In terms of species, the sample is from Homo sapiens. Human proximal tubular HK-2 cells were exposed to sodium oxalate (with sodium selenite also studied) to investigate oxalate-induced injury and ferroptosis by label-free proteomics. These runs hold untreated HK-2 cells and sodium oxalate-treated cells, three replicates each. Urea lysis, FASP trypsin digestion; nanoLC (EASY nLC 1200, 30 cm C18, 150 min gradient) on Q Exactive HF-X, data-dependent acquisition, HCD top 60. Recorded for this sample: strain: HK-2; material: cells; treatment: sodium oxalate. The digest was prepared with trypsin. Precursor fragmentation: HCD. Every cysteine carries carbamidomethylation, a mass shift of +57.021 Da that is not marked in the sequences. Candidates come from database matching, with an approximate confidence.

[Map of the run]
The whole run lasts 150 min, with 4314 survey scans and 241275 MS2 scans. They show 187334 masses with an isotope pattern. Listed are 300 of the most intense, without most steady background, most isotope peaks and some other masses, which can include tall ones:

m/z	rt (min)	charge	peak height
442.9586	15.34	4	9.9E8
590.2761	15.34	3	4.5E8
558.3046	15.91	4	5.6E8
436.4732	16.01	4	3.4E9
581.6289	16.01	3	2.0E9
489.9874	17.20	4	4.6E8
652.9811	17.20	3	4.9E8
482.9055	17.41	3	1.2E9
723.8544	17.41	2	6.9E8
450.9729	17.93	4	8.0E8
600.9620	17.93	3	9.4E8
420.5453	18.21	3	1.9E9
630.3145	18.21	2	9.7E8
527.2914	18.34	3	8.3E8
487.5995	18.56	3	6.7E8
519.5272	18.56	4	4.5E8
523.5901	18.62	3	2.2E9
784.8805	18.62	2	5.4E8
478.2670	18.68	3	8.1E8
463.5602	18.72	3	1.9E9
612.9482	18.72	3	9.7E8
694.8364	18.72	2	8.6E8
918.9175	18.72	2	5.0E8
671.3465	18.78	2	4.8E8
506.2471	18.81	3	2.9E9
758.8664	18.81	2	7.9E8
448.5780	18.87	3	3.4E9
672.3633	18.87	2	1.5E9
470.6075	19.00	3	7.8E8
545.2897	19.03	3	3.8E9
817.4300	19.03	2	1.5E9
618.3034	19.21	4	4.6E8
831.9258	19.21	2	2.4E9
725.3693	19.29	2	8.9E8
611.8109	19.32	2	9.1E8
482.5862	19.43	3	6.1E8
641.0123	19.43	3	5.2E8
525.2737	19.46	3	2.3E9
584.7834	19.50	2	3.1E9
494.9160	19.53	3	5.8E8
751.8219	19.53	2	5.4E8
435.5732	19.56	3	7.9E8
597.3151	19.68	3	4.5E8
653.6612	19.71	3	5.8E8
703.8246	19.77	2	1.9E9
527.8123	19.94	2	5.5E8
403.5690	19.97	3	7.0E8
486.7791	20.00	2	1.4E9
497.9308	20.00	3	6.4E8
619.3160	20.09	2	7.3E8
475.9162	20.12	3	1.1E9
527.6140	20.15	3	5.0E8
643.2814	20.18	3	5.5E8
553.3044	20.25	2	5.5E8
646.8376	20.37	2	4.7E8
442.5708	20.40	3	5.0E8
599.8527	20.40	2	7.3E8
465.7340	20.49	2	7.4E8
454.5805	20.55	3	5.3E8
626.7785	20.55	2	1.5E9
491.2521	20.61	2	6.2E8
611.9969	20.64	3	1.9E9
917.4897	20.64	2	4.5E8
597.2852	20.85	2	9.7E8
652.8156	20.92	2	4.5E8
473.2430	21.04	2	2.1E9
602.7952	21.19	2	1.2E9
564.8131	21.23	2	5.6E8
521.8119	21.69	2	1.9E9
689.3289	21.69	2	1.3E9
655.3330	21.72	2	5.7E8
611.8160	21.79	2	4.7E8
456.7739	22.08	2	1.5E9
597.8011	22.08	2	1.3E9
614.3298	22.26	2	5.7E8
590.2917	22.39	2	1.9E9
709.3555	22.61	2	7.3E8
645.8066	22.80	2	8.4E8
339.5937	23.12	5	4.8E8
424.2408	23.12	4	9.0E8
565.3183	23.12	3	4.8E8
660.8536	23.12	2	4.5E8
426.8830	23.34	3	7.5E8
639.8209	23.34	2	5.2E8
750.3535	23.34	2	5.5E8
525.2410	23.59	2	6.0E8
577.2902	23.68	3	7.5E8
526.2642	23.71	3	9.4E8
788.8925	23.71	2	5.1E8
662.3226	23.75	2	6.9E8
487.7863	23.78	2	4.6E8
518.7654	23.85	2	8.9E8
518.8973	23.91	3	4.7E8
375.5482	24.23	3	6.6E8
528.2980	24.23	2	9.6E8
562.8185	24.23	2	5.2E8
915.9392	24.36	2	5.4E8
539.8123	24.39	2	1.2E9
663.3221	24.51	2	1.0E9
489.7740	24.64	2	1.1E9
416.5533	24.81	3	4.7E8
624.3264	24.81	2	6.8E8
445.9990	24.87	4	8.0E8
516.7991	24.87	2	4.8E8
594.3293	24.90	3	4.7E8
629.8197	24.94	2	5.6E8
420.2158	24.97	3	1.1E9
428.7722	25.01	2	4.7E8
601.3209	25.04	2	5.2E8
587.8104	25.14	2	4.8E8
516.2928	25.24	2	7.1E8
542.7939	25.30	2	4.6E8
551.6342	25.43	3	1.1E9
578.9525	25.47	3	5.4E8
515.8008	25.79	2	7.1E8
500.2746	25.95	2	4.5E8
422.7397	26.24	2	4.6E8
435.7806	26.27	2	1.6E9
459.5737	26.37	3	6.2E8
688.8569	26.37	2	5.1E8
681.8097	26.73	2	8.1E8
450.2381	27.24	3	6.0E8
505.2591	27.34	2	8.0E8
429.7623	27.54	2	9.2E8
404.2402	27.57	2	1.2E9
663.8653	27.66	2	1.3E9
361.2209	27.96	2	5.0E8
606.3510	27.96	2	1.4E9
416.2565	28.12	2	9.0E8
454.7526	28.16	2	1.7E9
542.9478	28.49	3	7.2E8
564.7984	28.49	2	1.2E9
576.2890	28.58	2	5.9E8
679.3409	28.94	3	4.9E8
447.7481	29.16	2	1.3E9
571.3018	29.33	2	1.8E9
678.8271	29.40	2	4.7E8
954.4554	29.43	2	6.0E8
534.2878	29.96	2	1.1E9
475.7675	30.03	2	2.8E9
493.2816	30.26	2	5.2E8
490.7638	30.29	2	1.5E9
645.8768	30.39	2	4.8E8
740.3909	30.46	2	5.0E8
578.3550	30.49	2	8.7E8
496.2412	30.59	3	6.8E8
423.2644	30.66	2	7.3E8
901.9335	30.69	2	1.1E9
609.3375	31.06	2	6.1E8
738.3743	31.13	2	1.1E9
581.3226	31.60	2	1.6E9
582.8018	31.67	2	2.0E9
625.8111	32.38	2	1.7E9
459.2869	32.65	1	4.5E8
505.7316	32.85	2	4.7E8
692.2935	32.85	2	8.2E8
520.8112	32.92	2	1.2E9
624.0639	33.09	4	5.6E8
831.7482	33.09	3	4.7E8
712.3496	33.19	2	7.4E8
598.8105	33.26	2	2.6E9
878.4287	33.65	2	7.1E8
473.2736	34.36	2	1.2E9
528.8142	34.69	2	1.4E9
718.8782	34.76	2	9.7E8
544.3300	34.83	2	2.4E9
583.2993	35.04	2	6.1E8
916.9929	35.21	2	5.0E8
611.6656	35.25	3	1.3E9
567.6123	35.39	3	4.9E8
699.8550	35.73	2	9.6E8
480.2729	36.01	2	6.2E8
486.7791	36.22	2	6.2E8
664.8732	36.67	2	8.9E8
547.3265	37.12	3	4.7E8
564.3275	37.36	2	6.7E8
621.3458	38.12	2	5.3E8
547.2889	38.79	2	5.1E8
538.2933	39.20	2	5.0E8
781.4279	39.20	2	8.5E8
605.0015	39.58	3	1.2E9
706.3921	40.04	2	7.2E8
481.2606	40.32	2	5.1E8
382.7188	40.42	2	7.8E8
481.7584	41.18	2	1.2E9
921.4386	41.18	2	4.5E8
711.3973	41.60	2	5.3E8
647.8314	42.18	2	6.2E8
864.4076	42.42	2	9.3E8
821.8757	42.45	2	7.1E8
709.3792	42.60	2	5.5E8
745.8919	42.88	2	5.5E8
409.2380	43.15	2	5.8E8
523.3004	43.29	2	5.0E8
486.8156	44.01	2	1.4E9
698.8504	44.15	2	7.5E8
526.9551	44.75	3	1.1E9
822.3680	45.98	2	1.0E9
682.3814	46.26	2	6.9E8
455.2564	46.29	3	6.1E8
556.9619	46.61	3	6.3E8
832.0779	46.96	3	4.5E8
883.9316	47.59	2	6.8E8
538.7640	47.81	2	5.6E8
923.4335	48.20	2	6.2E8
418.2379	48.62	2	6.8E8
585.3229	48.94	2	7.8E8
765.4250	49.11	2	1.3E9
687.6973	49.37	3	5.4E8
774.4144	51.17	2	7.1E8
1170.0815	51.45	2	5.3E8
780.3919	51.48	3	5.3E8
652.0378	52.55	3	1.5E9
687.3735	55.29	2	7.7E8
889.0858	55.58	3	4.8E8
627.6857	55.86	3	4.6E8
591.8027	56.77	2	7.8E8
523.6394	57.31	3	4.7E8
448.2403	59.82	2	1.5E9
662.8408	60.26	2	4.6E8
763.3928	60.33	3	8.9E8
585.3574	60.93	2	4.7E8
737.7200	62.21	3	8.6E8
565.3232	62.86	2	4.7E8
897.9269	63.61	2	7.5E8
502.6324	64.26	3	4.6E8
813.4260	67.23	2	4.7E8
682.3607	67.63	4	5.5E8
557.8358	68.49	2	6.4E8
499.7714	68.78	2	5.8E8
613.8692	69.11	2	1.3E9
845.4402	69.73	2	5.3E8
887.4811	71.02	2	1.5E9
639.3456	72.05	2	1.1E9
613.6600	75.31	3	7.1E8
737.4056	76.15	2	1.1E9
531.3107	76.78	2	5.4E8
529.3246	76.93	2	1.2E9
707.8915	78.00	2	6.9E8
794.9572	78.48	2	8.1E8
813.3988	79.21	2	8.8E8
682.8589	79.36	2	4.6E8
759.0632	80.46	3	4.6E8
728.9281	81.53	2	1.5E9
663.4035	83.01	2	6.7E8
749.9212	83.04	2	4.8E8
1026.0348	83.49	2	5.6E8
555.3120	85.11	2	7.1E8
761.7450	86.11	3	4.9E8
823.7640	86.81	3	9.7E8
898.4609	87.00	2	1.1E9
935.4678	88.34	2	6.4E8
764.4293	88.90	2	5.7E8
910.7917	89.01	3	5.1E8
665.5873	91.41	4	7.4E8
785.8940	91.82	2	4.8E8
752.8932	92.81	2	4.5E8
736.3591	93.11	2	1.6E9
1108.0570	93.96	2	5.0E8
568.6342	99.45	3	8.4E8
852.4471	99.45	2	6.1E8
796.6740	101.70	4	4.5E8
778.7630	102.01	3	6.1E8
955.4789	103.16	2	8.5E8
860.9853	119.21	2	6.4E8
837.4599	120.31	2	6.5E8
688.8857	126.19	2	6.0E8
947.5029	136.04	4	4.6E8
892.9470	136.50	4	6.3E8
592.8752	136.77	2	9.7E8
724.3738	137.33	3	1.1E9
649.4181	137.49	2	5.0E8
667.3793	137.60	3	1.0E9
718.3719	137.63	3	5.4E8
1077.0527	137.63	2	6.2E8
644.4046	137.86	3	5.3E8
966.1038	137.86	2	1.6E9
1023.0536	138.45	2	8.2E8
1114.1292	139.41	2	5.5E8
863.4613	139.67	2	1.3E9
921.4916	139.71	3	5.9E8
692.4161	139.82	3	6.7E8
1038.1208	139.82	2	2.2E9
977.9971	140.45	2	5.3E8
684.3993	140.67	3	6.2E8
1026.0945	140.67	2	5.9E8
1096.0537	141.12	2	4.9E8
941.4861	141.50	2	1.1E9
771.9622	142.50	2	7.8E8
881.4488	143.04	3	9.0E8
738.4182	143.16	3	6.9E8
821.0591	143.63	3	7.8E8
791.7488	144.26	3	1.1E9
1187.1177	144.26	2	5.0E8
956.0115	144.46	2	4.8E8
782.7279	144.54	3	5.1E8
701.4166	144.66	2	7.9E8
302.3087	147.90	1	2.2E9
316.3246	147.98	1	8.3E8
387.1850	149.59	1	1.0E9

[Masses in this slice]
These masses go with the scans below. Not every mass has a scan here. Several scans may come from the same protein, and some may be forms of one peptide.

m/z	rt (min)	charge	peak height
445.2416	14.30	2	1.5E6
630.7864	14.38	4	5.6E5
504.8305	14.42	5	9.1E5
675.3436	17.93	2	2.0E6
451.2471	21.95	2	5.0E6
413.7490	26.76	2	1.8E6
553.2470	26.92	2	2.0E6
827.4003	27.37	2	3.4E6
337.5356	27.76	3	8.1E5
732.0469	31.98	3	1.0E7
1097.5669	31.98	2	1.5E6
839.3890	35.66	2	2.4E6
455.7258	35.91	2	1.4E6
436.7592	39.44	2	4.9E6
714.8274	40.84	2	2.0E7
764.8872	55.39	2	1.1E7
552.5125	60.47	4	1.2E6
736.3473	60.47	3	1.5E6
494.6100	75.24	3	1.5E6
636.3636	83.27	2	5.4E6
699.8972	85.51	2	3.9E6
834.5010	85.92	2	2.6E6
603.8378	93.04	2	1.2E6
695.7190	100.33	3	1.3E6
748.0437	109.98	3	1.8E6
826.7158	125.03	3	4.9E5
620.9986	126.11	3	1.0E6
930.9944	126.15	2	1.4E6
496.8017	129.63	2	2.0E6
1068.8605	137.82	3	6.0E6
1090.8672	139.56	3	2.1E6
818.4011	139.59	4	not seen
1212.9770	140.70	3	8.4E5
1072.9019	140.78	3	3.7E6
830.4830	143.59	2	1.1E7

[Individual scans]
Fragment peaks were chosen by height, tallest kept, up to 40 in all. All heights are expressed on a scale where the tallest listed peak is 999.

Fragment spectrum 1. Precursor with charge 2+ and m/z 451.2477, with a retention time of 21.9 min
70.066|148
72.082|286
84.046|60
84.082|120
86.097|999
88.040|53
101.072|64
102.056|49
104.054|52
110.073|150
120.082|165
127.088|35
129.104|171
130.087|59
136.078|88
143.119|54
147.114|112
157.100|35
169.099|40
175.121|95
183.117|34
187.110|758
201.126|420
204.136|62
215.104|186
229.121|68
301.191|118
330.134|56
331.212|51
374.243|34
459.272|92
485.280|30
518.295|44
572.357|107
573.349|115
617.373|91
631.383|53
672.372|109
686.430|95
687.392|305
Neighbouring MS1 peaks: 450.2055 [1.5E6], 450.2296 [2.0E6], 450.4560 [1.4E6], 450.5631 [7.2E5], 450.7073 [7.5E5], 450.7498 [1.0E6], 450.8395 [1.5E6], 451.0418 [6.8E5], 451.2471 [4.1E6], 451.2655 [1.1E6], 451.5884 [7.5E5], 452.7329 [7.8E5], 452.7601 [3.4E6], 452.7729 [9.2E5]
Best candidate: DVDLQGVR
Confidence in the match: 98%
Protein: Guanylate kinase (GUK1, Q16774)
Fragment ions:
175.121: y(1)+
331.212: y(3)+
459.272: y(4)+
572.357: y(5)+
687.392: y(6)+
215.104: b(2)+
330.134: b(3)+
88.040: a(1)+
187.110: a(2)+
129.104: internal GV-CO
157.100: internal GV
201.126: internal DL-CO
229.121: internal DL
72.082: immonium V
84.046: immonium Q-NH3
86.097: immonium L/I
101.072: immonium Q

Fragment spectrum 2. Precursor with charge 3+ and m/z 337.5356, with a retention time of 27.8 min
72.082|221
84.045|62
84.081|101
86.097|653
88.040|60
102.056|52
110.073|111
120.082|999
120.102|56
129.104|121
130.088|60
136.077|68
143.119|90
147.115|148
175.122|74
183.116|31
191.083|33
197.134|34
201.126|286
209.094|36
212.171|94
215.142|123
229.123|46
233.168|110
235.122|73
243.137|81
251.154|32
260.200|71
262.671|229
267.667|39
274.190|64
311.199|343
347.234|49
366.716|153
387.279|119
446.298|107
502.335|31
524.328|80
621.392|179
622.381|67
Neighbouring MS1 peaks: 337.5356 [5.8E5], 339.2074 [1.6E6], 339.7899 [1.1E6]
Best candidate: FLEPHLVR
Confidence in the match: 98%
Protein: Nuclear pore complex protein Nup155 (NUP155, O75694)
Fragment ions:
175.122: y(1)+
274.190: y(2)+
387.279: y(3)+
524.328: y(4)+
262.671: y(4)++
621.392: y(5)+
311.199: y(5)++
366.716: y(6)-H2O++
233.168: a(2)+
215.142: internal LE-CO
235.122: internal PH
243.137: internal LE
251.154: internal HL
72.082: immonium V
84.045: immonium E-H2O
86.097: immonium L/I
102.056: immonium E
110.073: immonium H
120.082: immonium F

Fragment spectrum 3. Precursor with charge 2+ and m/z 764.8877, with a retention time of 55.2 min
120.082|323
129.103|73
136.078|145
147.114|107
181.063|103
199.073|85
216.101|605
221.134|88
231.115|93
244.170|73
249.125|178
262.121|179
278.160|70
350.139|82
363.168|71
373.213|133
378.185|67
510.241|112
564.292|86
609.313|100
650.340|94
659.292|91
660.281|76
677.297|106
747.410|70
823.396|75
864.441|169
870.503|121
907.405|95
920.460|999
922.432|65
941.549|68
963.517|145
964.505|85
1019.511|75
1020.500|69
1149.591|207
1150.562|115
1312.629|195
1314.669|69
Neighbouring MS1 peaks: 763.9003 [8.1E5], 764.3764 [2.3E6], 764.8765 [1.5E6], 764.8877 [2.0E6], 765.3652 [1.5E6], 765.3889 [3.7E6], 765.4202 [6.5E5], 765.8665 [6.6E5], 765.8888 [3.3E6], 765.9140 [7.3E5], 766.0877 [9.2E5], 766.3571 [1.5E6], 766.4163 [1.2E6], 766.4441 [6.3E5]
Best candidate: FTFNVPGSGNTYPK
Confidence in the match: 90%
Protein: PAT complex subunit CCDC47 (CCDC47, Q96A33)
Fragment ions:
147.114: y(1)+
244.170: y(2)+
823.396: y(8)+
920.460: y(9)+
1019.511: y(10)+
249.125: b(2)+
510.241: b(4)+
609.313: b(5)+
129.103: y(1)-H2O+
231.115: b(2)-H2O+
378.185: b(3)-H2O+
221.134: a(2)+
216.101: internal NT
262.121: internal FN
363.168: internal TFN
120.082: immonium F
136.078: immonium Y

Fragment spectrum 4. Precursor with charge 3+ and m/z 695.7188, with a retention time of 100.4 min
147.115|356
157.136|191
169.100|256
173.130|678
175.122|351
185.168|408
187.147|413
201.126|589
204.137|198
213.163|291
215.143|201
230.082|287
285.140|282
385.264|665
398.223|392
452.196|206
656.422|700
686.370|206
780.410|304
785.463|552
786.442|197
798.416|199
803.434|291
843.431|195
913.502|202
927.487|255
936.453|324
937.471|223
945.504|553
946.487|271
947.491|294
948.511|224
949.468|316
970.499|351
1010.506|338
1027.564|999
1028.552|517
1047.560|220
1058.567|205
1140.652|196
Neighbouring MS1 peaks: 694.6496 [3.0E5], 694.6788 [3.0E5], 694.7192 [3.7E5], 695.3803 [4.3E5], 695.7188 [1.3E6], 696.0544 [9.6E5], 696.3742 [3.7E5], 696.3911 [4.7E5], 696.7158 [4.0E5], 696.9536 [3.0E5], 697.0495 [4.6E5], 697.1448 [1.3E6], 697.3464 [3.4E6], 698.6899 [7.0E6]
Best candidate: FHLPTTTFIGGQESALPLR
Confidence in the match: 90%
Protein: 2-oxoglutarate dehydrogenase complex component E1 (OGDH, Q02218)
Fragment ions:
175.122: y(1)+
385.264: y(3)+
656.422: y(6)+
785.463: y(7)+
913.502: y(8)+
1027.564: y(10)+
1140.652: y(11)+
285.140: b(2)+
398.223: b(3)+
798.416: b(7)+
945.504: b(8)+
1058.567: b(9)+
686.370: y(13)-NH3++
780.410: b(7)-H2O+
927.487: b(8)-H2O+
947.491: b(18)-NH3++

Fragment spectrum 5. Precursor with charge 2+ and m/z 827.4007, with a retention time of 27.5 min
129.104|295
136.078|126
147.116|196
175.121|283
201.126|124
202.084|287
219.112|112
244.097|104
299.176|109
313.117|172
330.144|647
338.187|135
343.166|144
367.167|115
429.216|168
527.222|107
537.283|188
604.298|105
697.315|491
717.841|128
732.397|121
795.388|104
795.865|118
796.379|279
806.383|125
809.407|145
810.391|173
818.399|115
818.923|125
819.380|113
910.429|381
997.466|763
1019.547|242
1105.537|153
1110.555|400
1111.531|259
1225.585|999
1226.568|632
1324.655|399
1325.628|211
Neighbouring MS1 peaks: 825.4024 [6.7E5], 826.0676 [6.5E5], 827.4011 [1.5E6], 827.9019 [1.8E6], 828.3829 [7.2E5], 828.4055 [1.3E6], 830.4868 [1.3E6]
Best candidate: SNQVDLSNVCAQYR
Confidence in the match: 99%
Protein: Nuclear pore complex protein Nup155 (NUP155, O75694)
Fragment ions:
175.121: y(1)+
338.187: y(2)+
537.283: y(4)+
697.315: y(5)+
796.379: y(6)+
910.429: y(7)+
997.466: y(8)+
1110.555: y(9)+
1225.585: y(10)+
1324.655: y(11)+
202.084: b(2)+
330.144: b(3)+
429.216: b(4)+
604.298: y(10)-H2O++
717.841: y(12)-H2O++
313.117: b(3)-NH3+
527.222: b(5)-NH3+
818.399: prec-H2O++
201.126: internal LS
343.166: internal QVD
136.078: immonium Y

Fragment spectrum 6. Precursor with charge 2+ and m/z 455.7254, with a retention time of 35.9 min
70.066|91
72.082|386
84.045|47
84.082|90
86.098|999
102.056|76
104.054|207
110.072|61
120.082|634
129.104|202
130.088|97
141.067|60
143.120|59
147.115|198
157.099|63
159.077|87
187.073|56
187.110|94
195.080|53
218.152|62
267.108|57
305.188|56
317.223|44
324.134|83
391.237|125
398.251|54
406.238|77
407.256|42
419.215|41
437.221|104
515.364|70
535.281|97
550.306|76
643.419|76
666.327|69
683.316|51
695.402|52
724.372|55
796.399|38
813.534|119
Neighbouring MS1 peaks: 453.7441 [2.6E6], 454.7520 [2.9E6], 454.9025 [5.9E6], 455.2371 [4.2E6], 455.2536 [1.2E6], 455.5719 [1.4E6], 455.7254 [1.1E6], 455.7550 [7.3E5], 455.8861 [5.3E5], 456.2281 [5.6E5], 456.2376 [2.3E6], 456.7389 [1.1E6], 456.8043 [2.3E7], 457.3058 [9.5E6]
Best candidate: no confident match

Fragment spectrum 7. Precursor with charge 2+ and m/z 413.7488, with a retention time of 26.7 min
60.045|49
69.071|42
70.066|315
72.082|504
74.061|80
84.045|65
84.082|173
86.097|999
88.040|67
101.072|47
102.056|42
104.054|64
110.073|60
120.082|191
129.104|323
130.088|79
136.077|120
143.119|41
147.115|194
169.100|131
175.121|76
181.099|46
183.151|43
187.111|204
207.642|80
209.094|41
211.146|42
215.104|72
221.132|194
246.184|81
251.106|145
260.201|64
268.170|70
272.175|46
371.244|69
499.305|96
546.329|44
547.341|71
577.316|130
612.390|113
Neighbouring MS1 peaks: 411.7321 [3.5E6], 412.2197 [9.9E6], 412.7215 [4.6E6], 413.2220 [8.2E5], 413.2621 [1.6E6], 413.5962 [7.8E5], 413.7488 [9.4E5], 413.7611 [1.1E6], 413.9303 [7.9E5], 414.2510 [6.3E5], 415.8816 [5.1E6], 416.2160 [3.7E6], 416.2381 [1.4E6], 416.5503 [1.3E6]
Best candidate: DVIQVPR
Confidence in the match: 80%
Next best: none of these (20%)
Protein: Fragile X messenger ribonucleoprotein 1 (FMR1, Q06787), if the peptide is right
Fragment ions:
175.121: y(1)+
272.175: y(2)+
371.244: y(3)+
499.305: y(4)+
612.390: y(5)+
215.104: b(2)+
88.040: a(1)+
187.111: a(2)+
70.066: immonium P
72.082: immonium V
84.045: immonium Q-NH3
86.097: immonium L/I
101.072: immonium Q

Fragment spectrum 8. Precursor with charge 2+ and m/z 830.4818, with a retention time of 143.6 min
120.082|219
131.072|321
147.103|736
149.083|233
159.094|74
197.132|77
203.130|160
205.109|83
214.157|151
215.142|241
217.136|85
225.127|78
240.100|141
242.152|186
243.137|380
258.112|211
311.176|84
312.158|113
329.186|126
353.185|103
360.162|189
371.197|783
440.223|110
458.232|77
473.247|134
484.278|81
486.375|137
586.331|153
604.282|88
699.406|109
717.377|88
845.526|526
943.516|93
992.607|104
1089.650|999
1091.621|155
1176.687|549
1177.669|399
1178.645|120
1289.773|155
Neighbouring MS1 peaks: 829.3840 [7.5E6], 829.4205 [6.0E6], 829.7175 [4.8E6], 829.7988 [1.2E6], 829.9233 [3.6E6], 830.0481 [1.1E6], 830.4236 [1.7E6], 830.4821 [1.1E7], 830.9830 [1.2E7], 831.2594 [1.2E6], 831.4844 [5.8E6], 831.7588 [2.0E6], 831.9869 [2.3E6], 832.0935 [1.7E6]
Best candidate: IEQLSPFPFDLLLK
Confidence in the match: 90%
Protein: 2-oxoglutarate dehydrogenase complex component E1 (OGDH, Q02218)
Fragment ions:
486.375: y(4)+
845.526: y(7)+
992.607: y(8)+
1089.650: y(9)+
1176.687: y(10)+
1289.773: y(11)+
243.137: b(2)+
371.197: b(3)+
484.278: b(4)+
225.127: b(2)-H2O+
353.185: b(3)-H2O+
215.142: a(2)+
214.157: internal QL-CO
240.100: internal EQ-H2O
242.152: internal QL
258.112: internal EQ
311.176: internal QLS-H2O
329.186: internal QLS
360.162: internal PFD
458.232: internal EQLS
473.247: internal PFDL
586.331: internal PFDLL
604.282: internal PFPFD
120.082: immonium F

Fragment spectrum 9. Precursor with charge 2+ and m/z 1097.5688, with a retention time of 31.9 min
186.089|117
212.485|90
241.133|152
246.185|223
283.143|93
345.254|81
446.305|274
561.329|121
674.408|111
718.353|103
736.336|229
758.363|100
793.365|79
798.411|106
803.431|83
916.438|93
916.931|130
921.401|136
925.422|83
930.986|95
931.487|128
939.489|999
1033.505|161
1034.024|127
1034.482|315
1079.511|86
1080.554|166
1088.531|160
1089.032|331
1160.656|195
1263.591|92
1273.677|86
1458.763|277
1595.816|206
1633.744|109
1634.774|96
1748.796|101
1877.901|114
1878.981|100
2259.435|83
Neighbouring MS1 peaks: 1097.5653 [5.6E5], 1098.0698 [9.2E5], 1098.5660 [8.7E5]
Best candidate: GAGMPGQHGQITQQELDTVVK
Confidence in the match: 99%
Protein: Protein ERGIC-53 (LMAN1, P49257)
Fragment ions:
246.185: y(2)+
345.254: y(3)+
446.305: y(4)+
561.329: y(5)+
674.408: y(6)+
1273.677: y(11)+
1458.763: y(13)+
1595.816: y(14)+
798.411: y(14)++
939.489: y(17)++
1033.505: y(19)++
186.089: b(3)+
921.401: b(10)+
1034.482: b(11)+
1263.591: b(13)+
1633.744: b(16)+
1748.796: b(17)+
925.422: b(18)++
930.986: y(17)-NH3++
916.438: b(18)-H2O++
916.931: b(18)-NH3++
1088.531: prec-H2O++
1089.032: prec-NH3++
931.487: y(17)-NH3++ isotope

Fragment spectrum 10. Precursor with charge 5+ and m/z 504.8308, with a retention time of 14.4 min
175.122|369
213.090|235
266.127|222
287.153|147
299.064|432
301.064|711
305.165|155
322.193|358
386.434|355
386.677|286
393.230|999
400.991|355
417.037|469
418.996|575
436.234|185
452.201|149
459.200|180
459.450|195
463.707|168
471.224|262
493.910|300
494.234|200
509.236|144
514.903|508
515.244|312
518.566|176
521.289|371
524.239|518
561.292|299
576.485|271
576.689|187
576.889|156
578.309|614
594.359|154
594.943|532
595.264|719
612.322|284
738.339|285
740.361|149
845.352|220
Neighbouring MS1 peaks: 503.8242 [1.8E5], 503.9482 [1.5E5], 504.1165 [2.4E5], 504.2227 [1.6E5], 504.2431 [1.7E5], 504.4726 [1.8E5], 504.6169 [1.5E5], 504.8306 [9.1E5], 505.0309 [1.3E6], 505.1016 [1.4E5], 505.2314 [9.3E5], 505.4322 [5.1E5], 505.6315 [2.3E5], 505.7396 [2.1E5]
Best candidate: HQAVHTADRPHCCPDCGQAFR
Confidence in the match: 99%
Protein: Zinc finger protein 316 (ZNF316, A6NFI3)
Fragment ions:
175.122: y(1)+
322.193: y(2)+
393.230: y(3)+
521.289: y(4)+
578.309: y(5)+
738.339: y(6)+
266.127: b(2)+
436.234: b(4)+
287.153: b(5)++
524.239: b(13)+++
305.165: y(2)-NH3+
561.292: y(5)-NH3+

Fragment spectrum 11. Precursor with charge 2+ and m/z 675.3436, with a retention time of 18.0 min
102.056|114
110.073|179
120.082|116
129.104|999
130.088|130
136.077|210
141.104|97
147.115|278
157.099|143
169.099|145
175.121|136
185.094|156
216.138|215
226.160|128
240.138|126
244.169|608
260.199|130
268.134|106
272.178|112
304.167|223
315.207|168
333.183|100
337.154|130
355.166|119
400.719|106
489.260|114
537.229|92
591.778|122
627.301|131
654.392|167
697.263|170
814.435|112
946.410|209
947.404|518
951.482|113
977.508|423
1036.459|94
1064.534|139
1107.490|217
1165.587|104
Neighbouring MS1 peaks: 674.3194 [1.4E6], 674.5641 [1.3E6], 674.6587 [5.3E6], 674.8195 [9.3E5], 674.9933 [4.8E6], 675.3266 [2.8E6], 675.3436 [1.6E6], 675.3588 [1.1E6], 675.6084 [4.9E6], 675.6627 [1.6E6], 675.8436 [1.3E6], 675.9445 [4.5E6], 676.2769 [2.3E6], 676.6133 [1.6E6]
Best candidate: SPTSPTYSPTSPK
Confidence in the match: 90%
Protein: DNA-directed RNA polymerase II subunit RPB1 (POLR2A, P24928)
Fragment ions:
147.115: y(1)+
244.169: y(2)+
977.508: y(9)+
489.260: y(9)++
1064.534: y(10)+
1165.587: y(11)+
185.094: b(2)+
129.104: y(1)-H2O+
130.088: y(1)-NH3+
268.134: b(3)-H2O+
355.166: b(4)-H2O+
157.099: a(2)+
136.077: immonium Y

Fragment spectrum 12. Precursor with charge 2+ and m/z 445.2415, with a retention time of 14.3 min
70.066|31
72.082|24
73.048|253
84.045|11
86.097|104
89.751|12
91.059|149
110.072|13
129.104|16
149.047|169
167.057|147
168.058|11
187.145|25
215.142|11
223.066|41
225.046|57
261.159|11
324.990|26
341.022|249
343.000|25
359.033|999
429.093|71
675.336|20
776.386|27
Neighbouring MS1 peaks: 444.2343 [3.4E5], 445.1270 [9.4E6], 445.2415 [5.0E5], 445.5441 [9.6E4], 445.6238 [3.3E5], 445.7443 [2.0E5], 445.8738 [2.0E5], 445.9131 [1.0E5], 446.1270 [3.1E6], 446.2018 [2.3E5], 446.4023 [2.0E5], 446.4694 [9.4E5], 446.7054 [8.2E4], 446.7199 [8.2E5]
Best candidate: ITEDVQGK
Confidence in the match: 45%
Next best: none of these (55%)
Protein: Small ribosomal subunit protein eS1 (RPS3A, P61247), if the peptide is right
Fragment ions:
675.336: y(6)+
776.386: y(7)+
215.142: b(2)+
129.104: y(1)-H2O+
187.145: a(2)+
72.082: immonium V
84.045: immonium E-H2O
86.097: immonium L/I

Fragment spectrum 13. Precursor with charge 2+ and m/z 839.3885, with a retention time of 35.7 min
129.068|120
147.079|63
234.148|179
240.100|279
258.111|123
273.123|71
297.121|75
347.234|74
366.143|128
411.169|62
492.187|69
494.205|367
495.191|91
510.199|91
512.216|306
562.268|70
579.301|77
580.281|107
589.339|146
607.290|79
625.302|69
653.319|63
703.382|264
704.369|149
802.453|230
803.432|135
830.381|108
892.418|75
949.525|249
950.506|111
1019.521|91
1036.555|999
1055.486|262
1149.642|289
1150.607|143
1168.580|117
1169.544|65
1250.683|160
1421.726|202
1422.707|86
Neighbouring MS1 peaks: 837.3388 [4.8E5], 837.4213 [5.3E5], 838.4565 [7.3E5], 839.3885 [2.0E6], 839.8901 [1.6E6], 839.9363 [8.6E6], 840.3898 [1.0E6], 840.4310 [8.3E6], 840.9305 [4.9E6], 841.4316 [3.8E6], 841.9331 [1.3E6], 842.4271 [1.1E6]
Best candidate: ENEHIYNLWCSGR
Confidence in the match: 80%
Next best: none of these (20%)
Protein: PAT complex subunit CCDC47 (CCDC47, Q96A33), if the peptide is right
Fragment ions:
892.418: y(7)+
1055.486: y(8)+
653.319: y(10)++
510.199: b(4)+
492.187: b(4)-H2O+
830.381: prec-H2O++

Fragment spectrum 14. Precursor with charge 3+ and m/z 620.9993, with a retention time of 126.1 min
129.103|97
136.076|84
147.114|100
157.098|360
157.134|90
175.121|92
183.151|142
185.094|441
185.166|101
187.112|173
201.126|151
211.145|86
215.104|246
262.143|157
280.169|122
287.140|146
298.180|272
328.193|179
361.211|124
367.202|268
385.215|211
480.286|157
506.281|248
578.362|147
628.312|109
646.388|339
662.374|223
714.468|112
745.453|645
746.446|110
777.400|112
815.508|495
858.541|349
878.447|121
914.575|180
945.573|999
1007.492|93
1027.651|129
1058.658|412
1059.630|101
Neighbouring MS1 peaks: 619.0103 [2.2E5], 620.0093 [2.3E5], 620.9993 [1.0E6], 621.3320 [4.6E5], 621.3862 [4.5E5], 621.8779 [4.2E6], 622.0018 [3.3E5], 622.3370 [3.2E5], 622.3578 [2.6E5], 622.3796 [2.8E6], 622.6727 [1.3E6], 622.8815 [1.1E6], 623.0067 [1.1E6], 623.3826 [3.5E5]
Best candidate: ALQEWILETDGVSLMR
Confidence in the match: 90%
Protein: DNA-directed RNA polymerase II subunit RPB1 (POLR2A, P24928)
Fragment ions:
175.121: y(1)+
506.281: y(4)+
662.374: y(6)+
777.400: y(7)+
878.447: y(8)+
1007.492: y(9)+
628.312: b(5)+
157.134: a(2)+

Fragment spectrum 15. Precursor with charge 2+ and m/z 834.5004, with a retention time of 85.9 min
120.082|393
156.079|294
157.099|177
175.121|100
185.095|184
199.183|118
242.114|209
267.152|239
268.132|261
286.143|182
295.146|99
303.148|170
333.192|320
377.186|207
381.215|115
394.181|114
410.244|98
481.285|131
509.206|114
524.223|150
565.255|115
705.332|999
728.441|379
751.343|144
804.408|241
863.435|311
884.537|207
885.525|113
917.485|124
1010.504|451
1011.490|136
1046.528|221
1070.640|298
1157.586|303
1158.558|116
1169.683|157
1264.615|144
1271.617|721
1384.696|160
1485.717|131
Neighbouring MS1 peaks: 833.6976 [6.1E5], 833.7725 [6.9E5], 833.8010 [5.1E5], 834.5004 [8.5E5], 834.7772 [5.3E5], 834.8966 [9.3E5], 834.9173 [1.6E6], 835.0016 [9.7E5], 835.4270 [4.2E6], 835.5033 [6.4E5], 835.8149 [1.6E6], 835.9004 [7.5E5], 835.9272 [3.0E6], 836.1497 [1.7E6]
Best candidate: SVLGAAVSVGVPQGVSLK
Confidence in the match: 60%
Next best: none of these (40%)
Protein: DnaJ homolog subfamily C member 11 (DNAJC11, Q9NVH1), if the peptide is right
Fragment ions:
728.441: y(7)+
884.537: y(9)+
1070.640: y(11)+
1169.683: y(12)+
410.244: b(5)-H2O+
481.285: b(6)-H2O+

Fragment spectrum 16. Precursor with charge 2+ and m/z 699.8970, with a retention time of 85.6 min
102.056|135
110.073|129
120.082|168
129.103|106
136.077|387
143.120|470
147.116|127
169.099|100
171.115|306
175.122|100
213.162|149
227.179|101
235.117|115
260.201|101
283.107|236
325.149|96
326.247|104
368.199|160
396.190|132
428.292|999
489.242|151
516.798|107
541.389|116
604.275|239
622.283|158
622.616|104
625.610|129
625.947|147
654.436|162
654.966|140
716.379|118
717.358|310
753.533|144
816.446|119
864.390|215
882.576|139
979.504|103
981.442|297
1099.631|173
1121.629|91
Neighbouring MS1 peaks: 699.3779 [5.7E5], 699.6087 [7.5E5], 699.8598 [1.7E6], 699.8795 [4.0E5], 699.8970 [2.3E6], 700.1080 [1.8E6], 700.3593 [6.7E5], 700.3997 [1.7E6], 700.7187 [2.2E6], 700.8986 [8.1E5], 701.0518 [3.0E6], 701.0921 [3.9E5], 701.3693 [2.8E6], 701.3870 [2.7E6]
Best candidate: GLEGCEVLIPALK
Confidence in the match: 99%
Protein: 2-oxoglutarate dehydrogenase complex component E1 (OGDH, Q02218)
Fragment ions:
147.116: y(1)+
260.201: y(2)+
428.292: y(4)+
753.533: y(7)+
882.576: y(8)+
1099.631: y(10)+
171.115: b(2)+
129.103: y(1)-H2O+
143.120: a(2)+
326.247: internal VLI
102.056: immonium E

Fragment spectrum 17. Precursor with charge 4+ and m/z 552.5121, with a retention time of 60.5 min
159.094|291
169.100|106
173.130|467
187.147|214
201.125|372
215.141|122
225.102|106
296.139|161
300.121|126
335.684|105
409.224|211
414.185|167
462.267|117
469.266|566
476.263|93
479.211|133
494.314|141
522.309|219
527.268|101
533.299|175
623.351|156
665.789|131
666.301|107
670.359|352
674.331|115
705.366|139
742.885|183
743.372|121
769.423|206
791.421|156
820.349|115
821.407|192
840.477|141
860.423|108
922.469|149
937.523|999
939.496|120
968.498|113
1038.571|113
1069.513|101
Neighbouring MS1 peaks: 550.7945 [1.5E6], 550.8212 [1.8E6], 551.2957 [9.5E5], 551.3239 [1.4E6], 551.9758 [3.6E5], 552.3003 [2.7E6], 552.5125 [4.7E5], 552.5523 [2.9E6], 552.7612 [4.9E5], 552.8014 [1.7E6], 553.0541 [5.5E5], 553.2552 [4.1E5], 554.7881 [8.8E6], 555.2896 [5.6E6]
Best candidate: EHFIFWQVYHDSEEGQR
Confidence in the match: 90%
Protein: UBX domain-containing protein 7 (UBXN7, O94888)
Fragment ions:
820.349: y(7)+
479.211: y(8)++
414.185: b(3)+
527.268: b(4)+
674.331: b(5)+
860.423: b(6)+
665.789: y(11)-NH3++
1069.513: b(8)-H2O+
159.094: immonium W

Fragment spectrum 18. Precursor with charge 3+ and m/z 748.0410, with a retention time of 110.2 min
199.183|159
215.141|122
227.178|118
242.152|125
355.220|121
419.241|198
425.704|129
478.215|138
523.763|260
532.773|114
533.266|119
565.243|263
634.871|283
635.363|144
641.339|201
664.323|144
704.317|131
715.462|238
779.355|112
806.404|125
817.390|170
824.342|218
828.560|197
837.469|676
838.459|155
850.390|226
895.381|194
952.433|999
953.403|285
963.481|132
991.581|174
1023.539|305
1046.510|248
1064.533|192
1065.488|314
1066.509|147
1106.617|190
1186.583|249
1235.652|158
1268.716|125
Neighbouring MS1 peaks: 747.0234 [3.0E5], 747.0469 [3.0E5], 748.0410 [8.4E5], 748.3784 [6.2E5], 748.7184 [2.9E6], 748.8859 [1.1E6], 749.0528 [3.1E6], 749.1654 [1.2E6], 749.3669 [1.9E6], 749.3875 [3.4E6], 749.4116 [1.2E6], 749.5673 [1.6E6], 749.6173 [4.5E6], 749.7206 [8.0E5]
Best candidate: DPHVAMQALTLLGACVSNCGK
Confidence in the match: 90%
Protein: Signal transducing adapter molecule 1 (STAM, Q92783)
Fragment ions:
478.215: y(4)+
565.243: y(5)+
664.323: y(6)+
824.342: y(7)+
895.381: y(8)+
1065.488: y(10)+
779.355: b(7)+
850.390: b(8)+
425.704: b(8)++
963.481: b(9)+
1064.533: b(10)+
532.773: b(10)++
1046.510: b(10)-H2O+
523.763: b(10)-H2O++
242.152: internal LGA

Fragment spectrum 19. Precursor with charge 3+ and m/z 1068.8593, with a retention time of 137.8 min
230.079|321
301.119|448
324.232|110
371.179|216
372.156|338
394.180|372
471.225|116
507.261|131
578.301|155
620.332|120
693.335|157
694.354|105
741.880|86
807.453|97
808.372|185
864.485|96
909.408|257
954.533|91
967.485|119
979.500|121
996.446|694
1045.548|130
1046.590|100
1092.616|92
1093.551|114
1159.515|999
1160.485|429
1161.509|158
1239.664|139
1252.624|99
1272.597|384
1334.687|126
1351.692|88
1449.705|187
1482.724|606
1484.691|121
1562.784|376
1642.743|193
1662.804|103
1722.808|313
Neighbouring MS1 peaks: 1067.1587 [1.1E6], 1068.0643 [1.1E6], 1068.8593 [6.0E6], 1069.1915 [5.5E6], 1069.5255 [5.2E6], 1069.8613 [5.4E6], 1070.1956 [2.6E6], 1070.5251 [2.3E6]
Best candidate: DNAAVDGISLHLQDICPLLYSTDDAICSK
Confidence in the match: 99%
Protein: Nuclear pore complex protein Nup155 (NUP155, O75694)
Fragment ions:
394.180: y(3)+
507.261: y(4)+
578.301: y(5)+
693.335: y(6)+
808.372: y(7)+
909.408: y(8)+
996.446: y(9)+
1159.515: y(10)+
1272.597: y(11)+
1482.724: y(13)+
741.880: y(13)++
1642.743: y(14)+
230.079: b(2)+
301.119: b(3)+
372.156: b(4)+
471.225: b(5)+
1093.551: b(11)+
1334.687: b(13)+
1449.705: b(14)+
1562.784: b(15)+
1722.808: b(16)+
324.232: internal PLL
371.179: internal ICP

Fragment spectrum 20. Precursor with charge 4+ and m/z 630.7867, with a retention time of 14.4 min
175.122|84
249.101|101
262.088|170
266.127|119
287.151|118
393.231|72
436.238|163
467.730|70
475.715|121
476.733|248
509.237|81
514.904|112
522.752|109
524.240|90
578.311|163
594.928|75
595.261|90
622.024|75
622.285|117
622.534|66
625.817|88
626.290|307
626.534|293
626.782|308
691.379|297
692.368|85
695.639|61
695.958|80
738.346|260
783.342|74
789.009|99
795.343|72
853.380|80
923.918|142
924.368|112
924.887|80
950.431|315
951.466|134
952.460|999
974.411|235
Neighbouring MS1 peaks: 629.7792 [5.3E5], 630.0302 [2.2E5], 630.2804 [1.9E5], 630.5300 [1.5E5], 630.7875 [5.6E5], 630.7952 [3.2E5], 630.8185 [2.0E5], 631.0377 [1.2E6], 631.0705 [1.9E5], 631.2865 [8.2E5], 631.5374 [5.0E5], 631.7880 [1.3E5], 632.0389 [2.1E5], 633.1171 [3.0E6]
The same neutral mass as scan 10, at another charge and at about the same time. Shared peaks include scan 10's b(2)+, b(4)+, b(5)++, b(13)+++, y(1)+, y(3)+, y(5)+ and y(6)+.
Best candidate: HQAVHTADRPHCCPDCGQAFR
Confidence in the match: 90%
Protein: Zinc finger protein 316 (ZNF316, A6NFI3)
Fragment ions:
175.122: y(1)+
393.231: y(3)+
578.311: y(5)+
738.346: y(6)+
853.380: y(7)+
950.431: y(8)+
475.715: y(8)++
974.411: y(16)++
695.639: y(17)+++
266.127: b(2)+
436.238: b(4)+
287.151: b(5)++
625.817: b(11)++
524.240: b(13)+++
594.928: b(15)+++
249.101: b(2)-NH3+
626.290: prec-H2O++++
626.534: prec-NH3++++
595.261: b(15)+++ isotope
626.782: prec-NH3++++ isotope

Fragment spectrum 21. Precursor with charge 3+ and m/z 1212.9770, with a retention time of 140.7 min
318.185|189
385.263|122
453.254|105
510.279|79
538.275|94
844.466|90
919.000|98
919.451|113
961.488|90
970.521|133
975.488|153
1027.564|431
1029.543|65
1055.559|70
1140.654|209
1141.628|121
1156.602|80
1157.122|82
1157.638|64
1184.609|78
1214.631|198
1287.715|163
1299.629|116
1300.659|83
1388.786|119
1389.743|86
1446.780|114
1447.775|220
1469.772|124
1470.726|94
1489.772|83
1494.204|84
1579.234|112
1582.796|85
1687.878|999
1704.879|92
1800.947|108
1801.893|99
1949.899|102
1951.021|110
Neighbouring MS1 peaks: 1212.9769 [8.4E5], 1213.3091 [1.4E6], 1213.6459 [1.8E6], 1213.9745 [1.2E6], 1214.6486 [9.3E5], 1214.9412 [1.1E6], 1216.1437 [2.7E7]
Against scan 4, this peptide measures about 1551.77 Da heavier. Shared peaks include scan 4's y(3)+, y(10)+ and y(11)+.
Best candidate: LGFYGLDESDLDKVFHLPTTTFIGGQESALPLR
Confidence in the match: 90%
Protein: 2-oxoglutarate dehydrogenase complex component E1 (OGDH, Q02218)
Fragment ions:
385.263: y(3)+
970.521: y(9)+
1027.564: y(10)+
1140.654: y(11)+
1287.715: y(12)+
1388.786: y(13)+
1489.772: y(14)+
1687.878: y(16)+
844.466: y(16)++
318.185: b(3)+
538.275: b(5)+
975.488: b(17)++
510.279: a(5)+

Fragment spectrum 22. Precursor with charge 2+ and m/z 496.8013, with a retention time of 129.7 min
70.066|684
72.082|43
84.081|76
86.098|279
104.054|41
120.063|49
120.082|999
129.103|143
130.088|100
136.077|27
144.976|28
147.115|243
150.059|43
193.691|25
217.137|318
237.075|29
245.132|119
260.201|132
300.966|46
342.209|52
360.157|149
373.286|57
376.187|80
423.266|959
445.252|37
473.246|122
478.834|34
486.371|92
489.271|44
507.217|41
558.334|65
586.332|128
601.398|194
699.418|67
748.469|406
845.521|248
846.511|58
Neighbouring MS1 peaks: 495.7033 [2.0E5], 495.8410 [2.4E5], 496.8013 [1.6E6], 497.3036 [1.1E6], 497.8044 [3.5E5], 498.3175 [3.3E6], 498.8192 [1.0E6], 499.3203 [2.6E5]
Best candidate: FPFDLLLK
Confidence in the match: 99%
Protein: 2-oxoglutarate dehydrogenase complex component E1 (OGDH, Q02218)
Fragment ions:
147.115: y(1)+
260.201: y(2)+
373.286: y(3)+
486.371: y(4)+
601.398: y(5)+
748.469: y(6)+
845.521: y(7)+
423.266: y(7)++
245.132: b(2)+
129.103: y(1)-H2O+
130.088: y(1)-NH3+
217.137: a(2)+
342.209: internal DLL
473.246: internal PFDL
586.332: internal PFDLL
699.418: internal PFDLLL
70.066: immonium P
84.081: immonium K-NH3
86.098: immonium L/I
120.082: immonium F

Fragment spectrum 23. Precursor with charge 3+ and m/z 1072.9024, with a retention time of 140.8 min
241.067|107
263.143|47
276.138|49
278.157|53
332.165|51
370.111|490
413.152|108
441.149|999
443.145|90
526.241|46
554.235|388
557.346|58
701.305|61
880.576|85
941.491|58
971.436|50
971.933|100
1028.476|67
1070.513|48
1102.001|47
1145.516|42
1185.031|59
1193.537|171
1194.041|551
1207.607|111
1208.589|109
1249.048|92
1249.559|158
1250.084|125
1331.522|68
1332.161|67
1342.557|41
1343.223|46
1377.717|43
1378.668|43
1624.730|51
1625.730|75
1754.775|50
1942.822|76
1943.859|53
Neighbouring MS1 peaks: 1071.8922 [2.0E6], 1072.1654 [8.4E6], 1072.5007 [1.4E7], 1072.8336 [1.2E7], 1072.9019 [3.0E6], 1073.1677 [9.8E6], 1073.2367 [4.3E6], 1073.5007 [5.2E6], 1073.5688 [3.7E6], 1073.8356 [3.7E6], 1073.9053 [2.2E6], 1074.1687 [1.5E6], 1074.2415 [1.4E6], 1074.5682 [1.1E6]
Best candidate: CSTAITNSLQTMQQDMIDGLKPLLPVSVR
Confidence in the match: 60%
Next best: none of these (40%)
Protein: Mitofusin-2 (MFN2, O95140), if the peptide is right
Fragment ions:
557.346: y(5)+
880.576: y(8)+
1208.589: b(22)-H2O++

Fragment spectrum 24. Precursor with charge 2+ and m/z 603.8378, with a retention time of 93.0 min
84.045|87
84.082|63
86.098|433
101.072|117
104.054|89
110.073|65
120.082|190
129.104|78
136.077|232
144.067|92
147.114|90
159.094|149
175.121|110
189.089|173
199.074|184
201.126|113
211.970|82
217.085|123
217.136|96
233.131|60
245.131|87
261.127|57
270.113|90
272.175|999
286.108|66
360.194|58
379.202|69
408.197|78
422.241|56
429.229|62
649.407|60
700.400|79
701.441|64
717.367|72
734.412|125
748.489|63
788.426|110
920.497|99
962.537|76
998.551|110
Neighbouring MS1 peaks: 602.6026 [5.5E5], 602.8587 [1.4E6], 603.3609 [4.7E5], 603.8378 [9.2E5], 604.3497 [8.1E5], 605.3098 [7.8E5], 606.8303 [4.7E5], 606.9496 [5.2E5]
Best candidate: FPYVSILDPR
Confidence in the match: 98%
Protein: UBX domain-containing protein 7 (UBXN7, O94888)
Fragment ions:
175.121: y(1)+
272.175: y(2)+
700.400: y(6)+
962.537: y(8)+
245.131: b(2)+
408.197: b(3)+
217.136: a(2)+
201.126: internal SI
233.131: internal PY-CO
261.127: internal PY
360.194: internal PYV
86.098: immonium L/I
120.082: immonium F
136.077: immonium Y

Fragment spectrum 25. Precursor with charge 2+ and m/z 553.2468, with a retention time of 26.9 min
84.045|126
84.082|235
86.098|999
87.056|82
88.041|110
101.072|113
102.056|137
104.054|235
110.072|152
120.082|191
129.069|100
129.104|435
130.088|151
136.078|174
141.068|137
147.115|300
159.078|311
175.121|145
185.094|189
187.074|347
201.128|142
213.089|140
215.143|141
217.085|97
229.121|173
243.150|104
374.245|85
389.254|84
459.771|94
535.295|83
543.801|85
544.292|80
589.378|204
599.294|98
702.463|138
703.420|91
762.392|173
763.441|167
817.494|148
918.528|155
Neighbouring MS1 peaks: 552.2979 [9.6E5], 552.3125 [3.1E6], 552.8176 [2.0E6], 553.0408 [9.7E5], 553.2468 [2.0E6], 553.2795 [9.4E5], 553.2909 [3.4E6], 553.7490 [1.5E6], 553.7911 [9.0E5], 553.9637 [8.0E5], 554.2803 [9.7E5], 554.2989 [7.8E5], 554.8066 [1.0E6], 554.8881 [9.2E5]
Best candidate: DPMYSMYAK
Confidence in the match: 55%
Next best: none of these (45%)
Protein: Signal transducing adapter molecule 1 (STAM, Q92783), if the peptide is right
Fragment ions:
147.115: y(1)+
599.294: y(5)+
213.089: b(2)+
129.104: y(1)-H2O+
130.088: y(1)-NH3+
88.041: a(1)+
185.094: a(2)+
84.082: immonium K-NH3
104.054: immonium M
136.078: immonium Y

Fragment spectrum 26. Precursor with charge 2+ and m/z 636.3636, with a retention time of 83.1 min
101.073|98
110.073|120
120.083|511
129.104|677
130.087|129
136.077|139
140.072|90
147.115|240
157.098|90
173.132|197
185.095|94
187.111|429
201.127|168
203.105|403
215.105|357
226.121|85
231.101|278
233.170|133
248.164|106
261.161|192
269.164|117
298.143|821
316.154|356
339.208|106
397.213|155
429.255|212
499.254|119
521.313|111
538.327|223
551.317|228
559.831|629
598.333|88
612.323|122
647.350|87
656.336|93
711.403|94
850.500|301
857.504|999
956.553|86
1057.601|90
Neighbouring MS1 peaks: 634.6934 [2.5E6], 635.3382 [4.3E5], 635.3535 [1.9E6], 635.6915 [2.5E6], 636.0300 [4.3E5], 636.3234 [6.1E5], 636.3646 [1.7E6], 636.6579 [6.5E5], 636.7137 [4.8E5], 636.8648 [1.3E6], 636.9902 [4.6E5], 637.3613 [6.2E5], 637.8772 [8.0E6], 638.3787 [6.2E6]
Best candidate: DVTVPLQCLVK
Confidence in the match: 99%
Protein: DnaJ homolog subfamily C member 11 (DNAJC11, Q9NVH1)
Fragment ions:
147.115: y(1)+
647.350: y(5)+
857.504: y(7)+
429.255: y(7)++
956.553: y(8)+
1057.601: y(9)+
215.105: b(2)+
316.154: b(3)+
129.104: y(1)-H2O+
130.087: y(1)-NH3+
298.143: b(3)-H2O+
397.213: b(4)-H2O+
187.111: a(2)+
173.132: internal VT-CO
201.127: internal VT
339.208: internal PLQ
612.323: internal PLQCL
101.073: immonium Q

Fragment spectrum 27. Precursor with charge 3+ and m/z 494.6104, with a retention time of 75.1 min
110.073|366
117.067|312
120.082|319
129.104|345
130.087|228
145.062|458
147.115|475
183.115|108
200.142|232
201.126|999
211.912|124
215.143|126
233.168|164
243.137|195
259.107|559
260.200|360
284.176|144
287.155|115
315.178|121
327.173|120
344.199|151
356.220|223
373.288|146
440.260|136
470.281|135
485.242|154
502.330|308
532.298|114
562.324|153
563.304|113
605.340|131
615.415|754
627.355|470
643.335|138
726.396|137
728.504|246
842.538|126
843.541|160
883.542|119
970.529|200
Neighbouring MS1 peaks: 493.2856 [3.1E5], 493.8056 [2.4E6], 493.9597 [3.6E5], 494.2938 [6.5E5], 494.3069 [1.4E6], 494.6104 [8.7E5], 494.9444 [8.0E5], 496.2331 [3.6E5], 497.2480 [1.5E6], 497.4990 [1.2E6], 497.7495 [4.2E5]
Best candidate: DLFRPPIDLMHK
Confidence in the match: 99%
Protein: UBX domain-containing protein 7 (UBXN7, O94888)
Fragment ions:
147.115: y(1)+
284.176: y(2)+
643.335: y(5)+
627.355: y(10)++
532.298: b(4)+
315.178: b(5)++
726.396: b(6)+
129.104: y(1)-H2O+
130.087: y(1)-NH3+
201.126: a(2)+
110.073: immonium H
120.082: immonium F

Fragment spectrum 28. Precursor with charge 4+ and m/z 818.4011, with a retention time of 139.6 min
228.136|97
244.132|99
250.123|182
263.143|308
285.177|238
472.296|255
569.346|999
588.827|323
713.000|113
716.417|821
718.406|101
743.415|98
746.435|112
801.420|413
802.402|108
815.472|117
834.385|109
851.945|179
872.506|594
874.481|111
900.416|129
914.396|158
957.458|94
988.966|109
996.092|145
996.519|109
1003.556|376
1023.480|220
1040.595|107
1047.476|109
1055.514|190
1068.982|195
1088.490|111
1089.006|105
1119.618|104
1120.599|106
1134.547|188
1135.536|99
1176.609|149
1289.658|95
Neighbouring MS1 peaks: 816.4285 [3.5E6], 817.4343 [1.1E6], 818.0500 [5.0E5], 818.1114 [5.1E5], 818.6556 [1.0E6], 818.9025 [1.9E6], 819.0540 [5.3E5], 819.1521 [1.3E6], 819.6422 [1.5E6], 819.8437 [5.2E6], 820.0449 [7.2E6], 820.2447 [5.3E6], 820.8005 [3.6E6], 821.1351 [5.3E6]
Best candidate: VPLPPELVEQFGHMQCNCMMGVFPPISR
Confidence in the match: 90%
Protein: Nuclear pore complex protein Nup155 (NUP155, O75694)
Fragment ions:
472.296: y(4)+
569.346: y(5)+
285.177: y(5)++
716.417: y(6)+
815.472: y(7)+
872.506: y(8)+
1003.556: y(9)+
914.396: y(15)++
746.435: b(7)+
851.945: b(15)++
988.966: b(17)++
1068.982: b(18)++
228.136: y(4)-NH3++
1289.658: b(12)-NH3+

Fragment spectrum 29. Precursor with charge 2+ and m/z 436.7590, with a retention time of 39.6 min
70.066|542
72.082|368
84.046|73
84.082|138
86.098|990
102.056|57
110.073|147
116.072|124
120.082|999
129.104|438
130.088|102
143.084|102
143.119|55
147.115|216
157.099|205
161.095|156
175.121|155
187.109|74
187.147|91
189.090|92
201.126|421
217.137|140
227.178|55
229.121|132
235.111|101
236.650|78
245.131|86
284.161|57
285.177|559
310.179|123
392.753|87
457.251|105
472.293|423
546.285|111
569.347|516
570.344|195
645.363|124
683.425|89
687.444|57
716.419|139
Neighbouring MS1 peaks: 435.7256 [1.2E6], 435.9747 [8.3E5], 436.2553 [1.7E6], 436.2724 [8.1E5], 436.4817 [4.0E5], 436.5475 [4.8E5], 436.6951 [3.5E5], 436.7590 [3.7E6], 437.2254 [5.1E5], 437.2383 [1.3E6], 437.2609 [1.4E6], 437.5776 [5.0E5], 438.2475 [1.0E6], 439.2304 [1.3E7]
Against scan 28, this peptide measures about 2398.07 Da lighter. Recurring here: scan 28's y(4)+, y(5)+, y(5)++ and y(6)+.
Best candidate: GVFPPISR
Confidence in the match: 95%
Protein: Nuclear pore complex protein Nup155 (NUP155, O75694)
Fragment ions:
175.121: y(1)+
472.293: y(4)+
236.650: y(4)++
569.347: y(5)+
285.177: y(5)++
716.419: y(6)+
157.099: b(2)+
245.131: y(2)-NH3+
129.104: a(2)+
201.126: internal IS
70.066: immonium P
72.082: immonium V
86.098: immonium L/I
120.082: immonium F

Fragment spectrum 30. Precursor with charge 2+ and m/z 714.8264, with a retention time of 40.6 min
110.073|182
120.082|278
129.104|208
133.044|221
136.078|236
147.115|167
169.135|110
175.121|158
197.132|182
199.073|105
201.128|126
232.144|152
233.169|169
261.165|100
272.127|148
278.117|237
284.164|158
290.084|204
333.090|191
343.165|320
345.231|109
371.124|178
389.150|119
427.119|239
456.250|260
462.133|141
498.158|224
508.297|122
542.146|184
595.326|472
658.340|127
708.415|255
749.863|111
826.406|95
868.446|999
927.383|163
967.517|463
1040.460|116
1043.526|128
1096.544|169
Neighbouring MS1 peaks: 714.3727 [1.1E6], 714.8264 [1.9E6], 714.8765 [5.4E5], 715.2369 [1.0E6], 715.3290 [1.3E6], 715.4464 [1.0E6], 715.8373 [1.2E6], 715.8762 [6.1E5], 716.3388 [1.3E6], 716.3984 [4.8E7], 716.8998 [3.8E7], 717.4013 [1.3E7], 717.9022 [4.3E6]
Best candidate: GDCEVCISYLGR
Confidence in the match: 99%
Protein: Mesencephalic astrocyte-derived neurotrophic factor (MANF, P55145)
Fragment ions:
175.121: y(1)+
232.144: y(2)+
345.231: y(3)+
508.297: y(4)+
595.326: y(5)+
708.415: y(6)+
868.446: y(7)+
967.517: y(8)+
1096.544: y(9)+
333.090: b(3)+
462.133: b(4)+
201.128: internal IS
290.084: internal CE
133.044: immonium C(cam)
136.078: immonium Y

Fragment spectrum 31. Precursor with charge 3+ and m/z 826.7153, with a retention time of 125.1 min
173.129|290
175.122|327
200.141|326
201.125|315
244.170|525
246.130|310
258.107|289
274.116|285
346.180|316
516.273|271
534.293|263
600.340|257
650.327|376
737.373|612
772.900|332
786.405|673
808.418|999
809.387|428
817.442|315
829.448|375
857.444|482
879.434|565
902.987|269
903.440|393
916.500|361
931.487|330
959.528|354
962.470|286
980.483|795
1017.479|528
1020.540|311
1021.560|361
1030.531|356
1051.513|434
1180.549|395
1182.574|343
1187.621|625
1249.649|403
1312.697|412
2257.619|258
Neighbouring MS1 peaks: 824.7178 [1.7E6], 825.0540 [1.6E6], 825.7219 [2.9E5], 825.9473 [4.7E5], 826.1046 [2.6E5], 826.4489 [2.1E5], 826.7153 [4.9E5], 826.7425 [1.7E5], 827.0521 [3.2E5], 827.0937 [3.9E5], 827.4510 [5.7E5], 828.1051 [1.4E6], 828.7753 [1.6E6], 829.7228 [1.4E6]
Best candidate: LSGTSSNYVEEMYCAWLENPK
Confidence in the match: 90%
Protein: 2-oxoglutarate dehydrogenase complex component E1 (OGDH, Q02218)
Fragment ions:
244.170: y(2)+
600.340: y(5)+
786.405: y(6)+
857.444: y(7)+
1017.479: y(8)+
1180.549: y(9)+
201.125: b(2)+
173.129: a(2)+

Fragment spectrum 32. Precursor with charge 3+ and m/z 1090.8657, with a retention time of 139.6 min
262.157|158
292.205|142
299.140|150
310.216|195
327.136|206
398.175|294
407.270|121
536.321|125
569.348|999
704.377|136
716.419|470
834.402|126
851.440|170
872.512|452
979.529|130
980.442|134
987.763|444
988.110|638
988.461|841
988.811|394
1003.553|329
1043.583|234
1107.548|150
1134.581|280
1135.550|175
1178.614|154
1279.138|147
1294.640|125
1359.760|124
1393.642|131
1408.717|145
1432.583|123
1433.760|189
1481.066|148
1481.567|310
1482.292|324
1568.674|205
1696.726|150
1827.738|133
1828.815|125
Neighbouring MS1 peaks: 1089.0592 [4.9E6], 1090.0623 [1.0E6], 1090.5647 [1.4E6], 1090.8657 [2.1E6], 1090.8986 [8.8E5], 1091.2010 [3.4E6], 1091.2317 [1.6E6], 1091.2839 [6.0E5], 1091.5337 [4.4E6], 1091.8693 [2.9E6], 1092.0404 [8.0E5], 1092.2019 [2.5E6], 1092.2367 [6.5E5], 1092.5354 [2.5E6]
The same neutral mass as scan 28, in a different charge state and at about the same time. The peaks in common include scan 28's y(5)+, y(6)+, y(8)+ and y(9)+.
Best candidate: VPLPPELVEQFGHMQCNCMMGVFPPISR
Confidence in the match: 90%
Protein: Nuclear pore complex protein Nup155 (NUP155, O75694)
Fragment ions:
262.157: y(2)+
569.348: y(5)+
716.419: y(6)+
872.512: y(8)+
1003.553: y(9)+
310.216: b(3)+
407.270: b(4)+
292.205: b(3)-H2O+

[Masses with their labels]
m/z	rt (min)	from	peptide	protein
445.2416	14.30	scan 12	ITEDVQGK (only a guess)	RPS3A, if the peptide is right
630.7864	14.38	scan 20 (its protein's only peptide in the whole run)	HQAVHTADRPHCCPDCGQAFR	ZNF316 (rests on one peptide)
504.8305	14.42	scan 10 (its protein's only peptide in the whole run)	HQAVHTADRPHCCPDCGQAFR	ZNF316 (rests on one peptide)
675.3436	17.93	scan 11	SPTSPTYSPTSPK	POLR2A
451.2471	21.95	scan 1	DVDLQGVR	GUK1
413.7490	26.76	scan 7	DVIQVPR (uncertain)	FMR1, if the peptide is right
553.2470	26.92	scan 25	DPMYSMYAK (uncertain)	STAM, if the peptide is right
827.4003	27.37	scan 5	SNQVDLSNVCAQYR	NUP155
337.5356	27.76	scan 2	FLEPHLVR	NUP155
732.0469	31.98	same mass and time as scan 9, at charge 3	GAGMPGQHGQITQQELDTVVK	LMAN1
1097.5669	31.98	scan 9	GAGMPGQHGQITQQELDTVVK	LMAN1
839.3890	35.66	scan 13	ENEHIYNLWCSGR (uncertain)	CCDC47, if the peptide is right
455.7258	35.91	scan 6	not assigned	-
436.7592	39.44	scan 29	GVFPPISR	NUP155
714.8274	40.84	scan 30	GDCEVCISYLGR	MANF
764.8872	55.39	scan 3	FTFNVPGSGNTYPK	CCDC47
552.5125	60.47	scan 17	EHFIFWQVYHDSEEGQR	UBXN7
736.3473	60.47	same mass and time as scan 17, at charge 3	EHFIFWQVYHDSEEGQR	UBXN7
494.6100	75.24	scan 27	DLFRPPIDLMHK	UBXN7
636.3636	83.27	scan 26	DVTVPLQCLVK	DNAJC11
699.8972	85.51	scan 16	GLEGCEVLIPALK	OGDH
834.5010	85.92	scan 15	SVLGAAVSVGVPQGVSLK (uncertain)	DNAJC11, if the peptide is right
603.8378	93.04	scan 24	FPYVSILDPR	UBXN7
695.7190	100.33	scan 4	FHLPTTTFIGGQESALPLR	OGDH
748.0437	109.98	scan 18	DPHVAMQALTLLGACVSNCGK	STAM
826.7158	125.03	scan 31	LSGTSSNYVEEMYCAWLENPK	OGDH
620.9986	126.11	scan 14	ALQEWILETDGVSLMR	POLR2A
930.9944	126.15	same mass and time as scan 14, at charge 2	ALQEWILETDGVSLMR	POLR2A
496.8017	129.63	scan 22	FPFDLLLK	OGDH
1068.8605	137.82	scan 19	DNAAVDGISLHLQDICPLLYSTDDAICSK	NUP155
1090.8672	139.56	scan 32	VPLPPELVEQFGHMQCNCMMGVFPPISR	NUP155
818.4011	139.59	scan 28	VPLPPELVEQFGHMQCNCMMGVFPPISR	NUP155
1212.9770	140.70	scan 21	LGFYGLDESDLDKVFHLPTTTFIGGQESALPLR	OGDH
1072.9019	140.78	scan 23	CSTAITNSLQTMQQDMIDGLKPLLPVSVR (uncertain)	MFN2, if the peptide is right
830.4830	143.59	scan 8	IEQLSPFPFDLLLK	OGDH

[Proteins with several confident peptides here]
- Scans 2, 5, 19, 28, 29 and 32: 5 peptides of Nuclear pore complex protein Nup155 (NUP155, O75694). These scans cover residues 87-114, 848-876, 908-921 and 1059-1066 of its 1391 residues.
- Scans 4, 8, 16, 21, 22 and 31: 6 peptides of 2-oxoglutarate dehydrogenase complex component E1 (OGDH, Q02218). These scans cover residues 50-70, 172-204, 279-291 and 930-943 of its 1023 residues.
- Scans 11 and 14: 2 peptides of DNA-directed RNA polymerase II subunit RPB1 (POLR2A, P24928). These scans cover residues 1330-1345 and 1910-1922 of its 1970 residues.
- Scans 17, 24 and 27: 3 peptides of UBX domain-containing protein 7 (UBXN7, O94888). These scans cover residues 140-151, 199-215 and 225-234 of its 489 residues.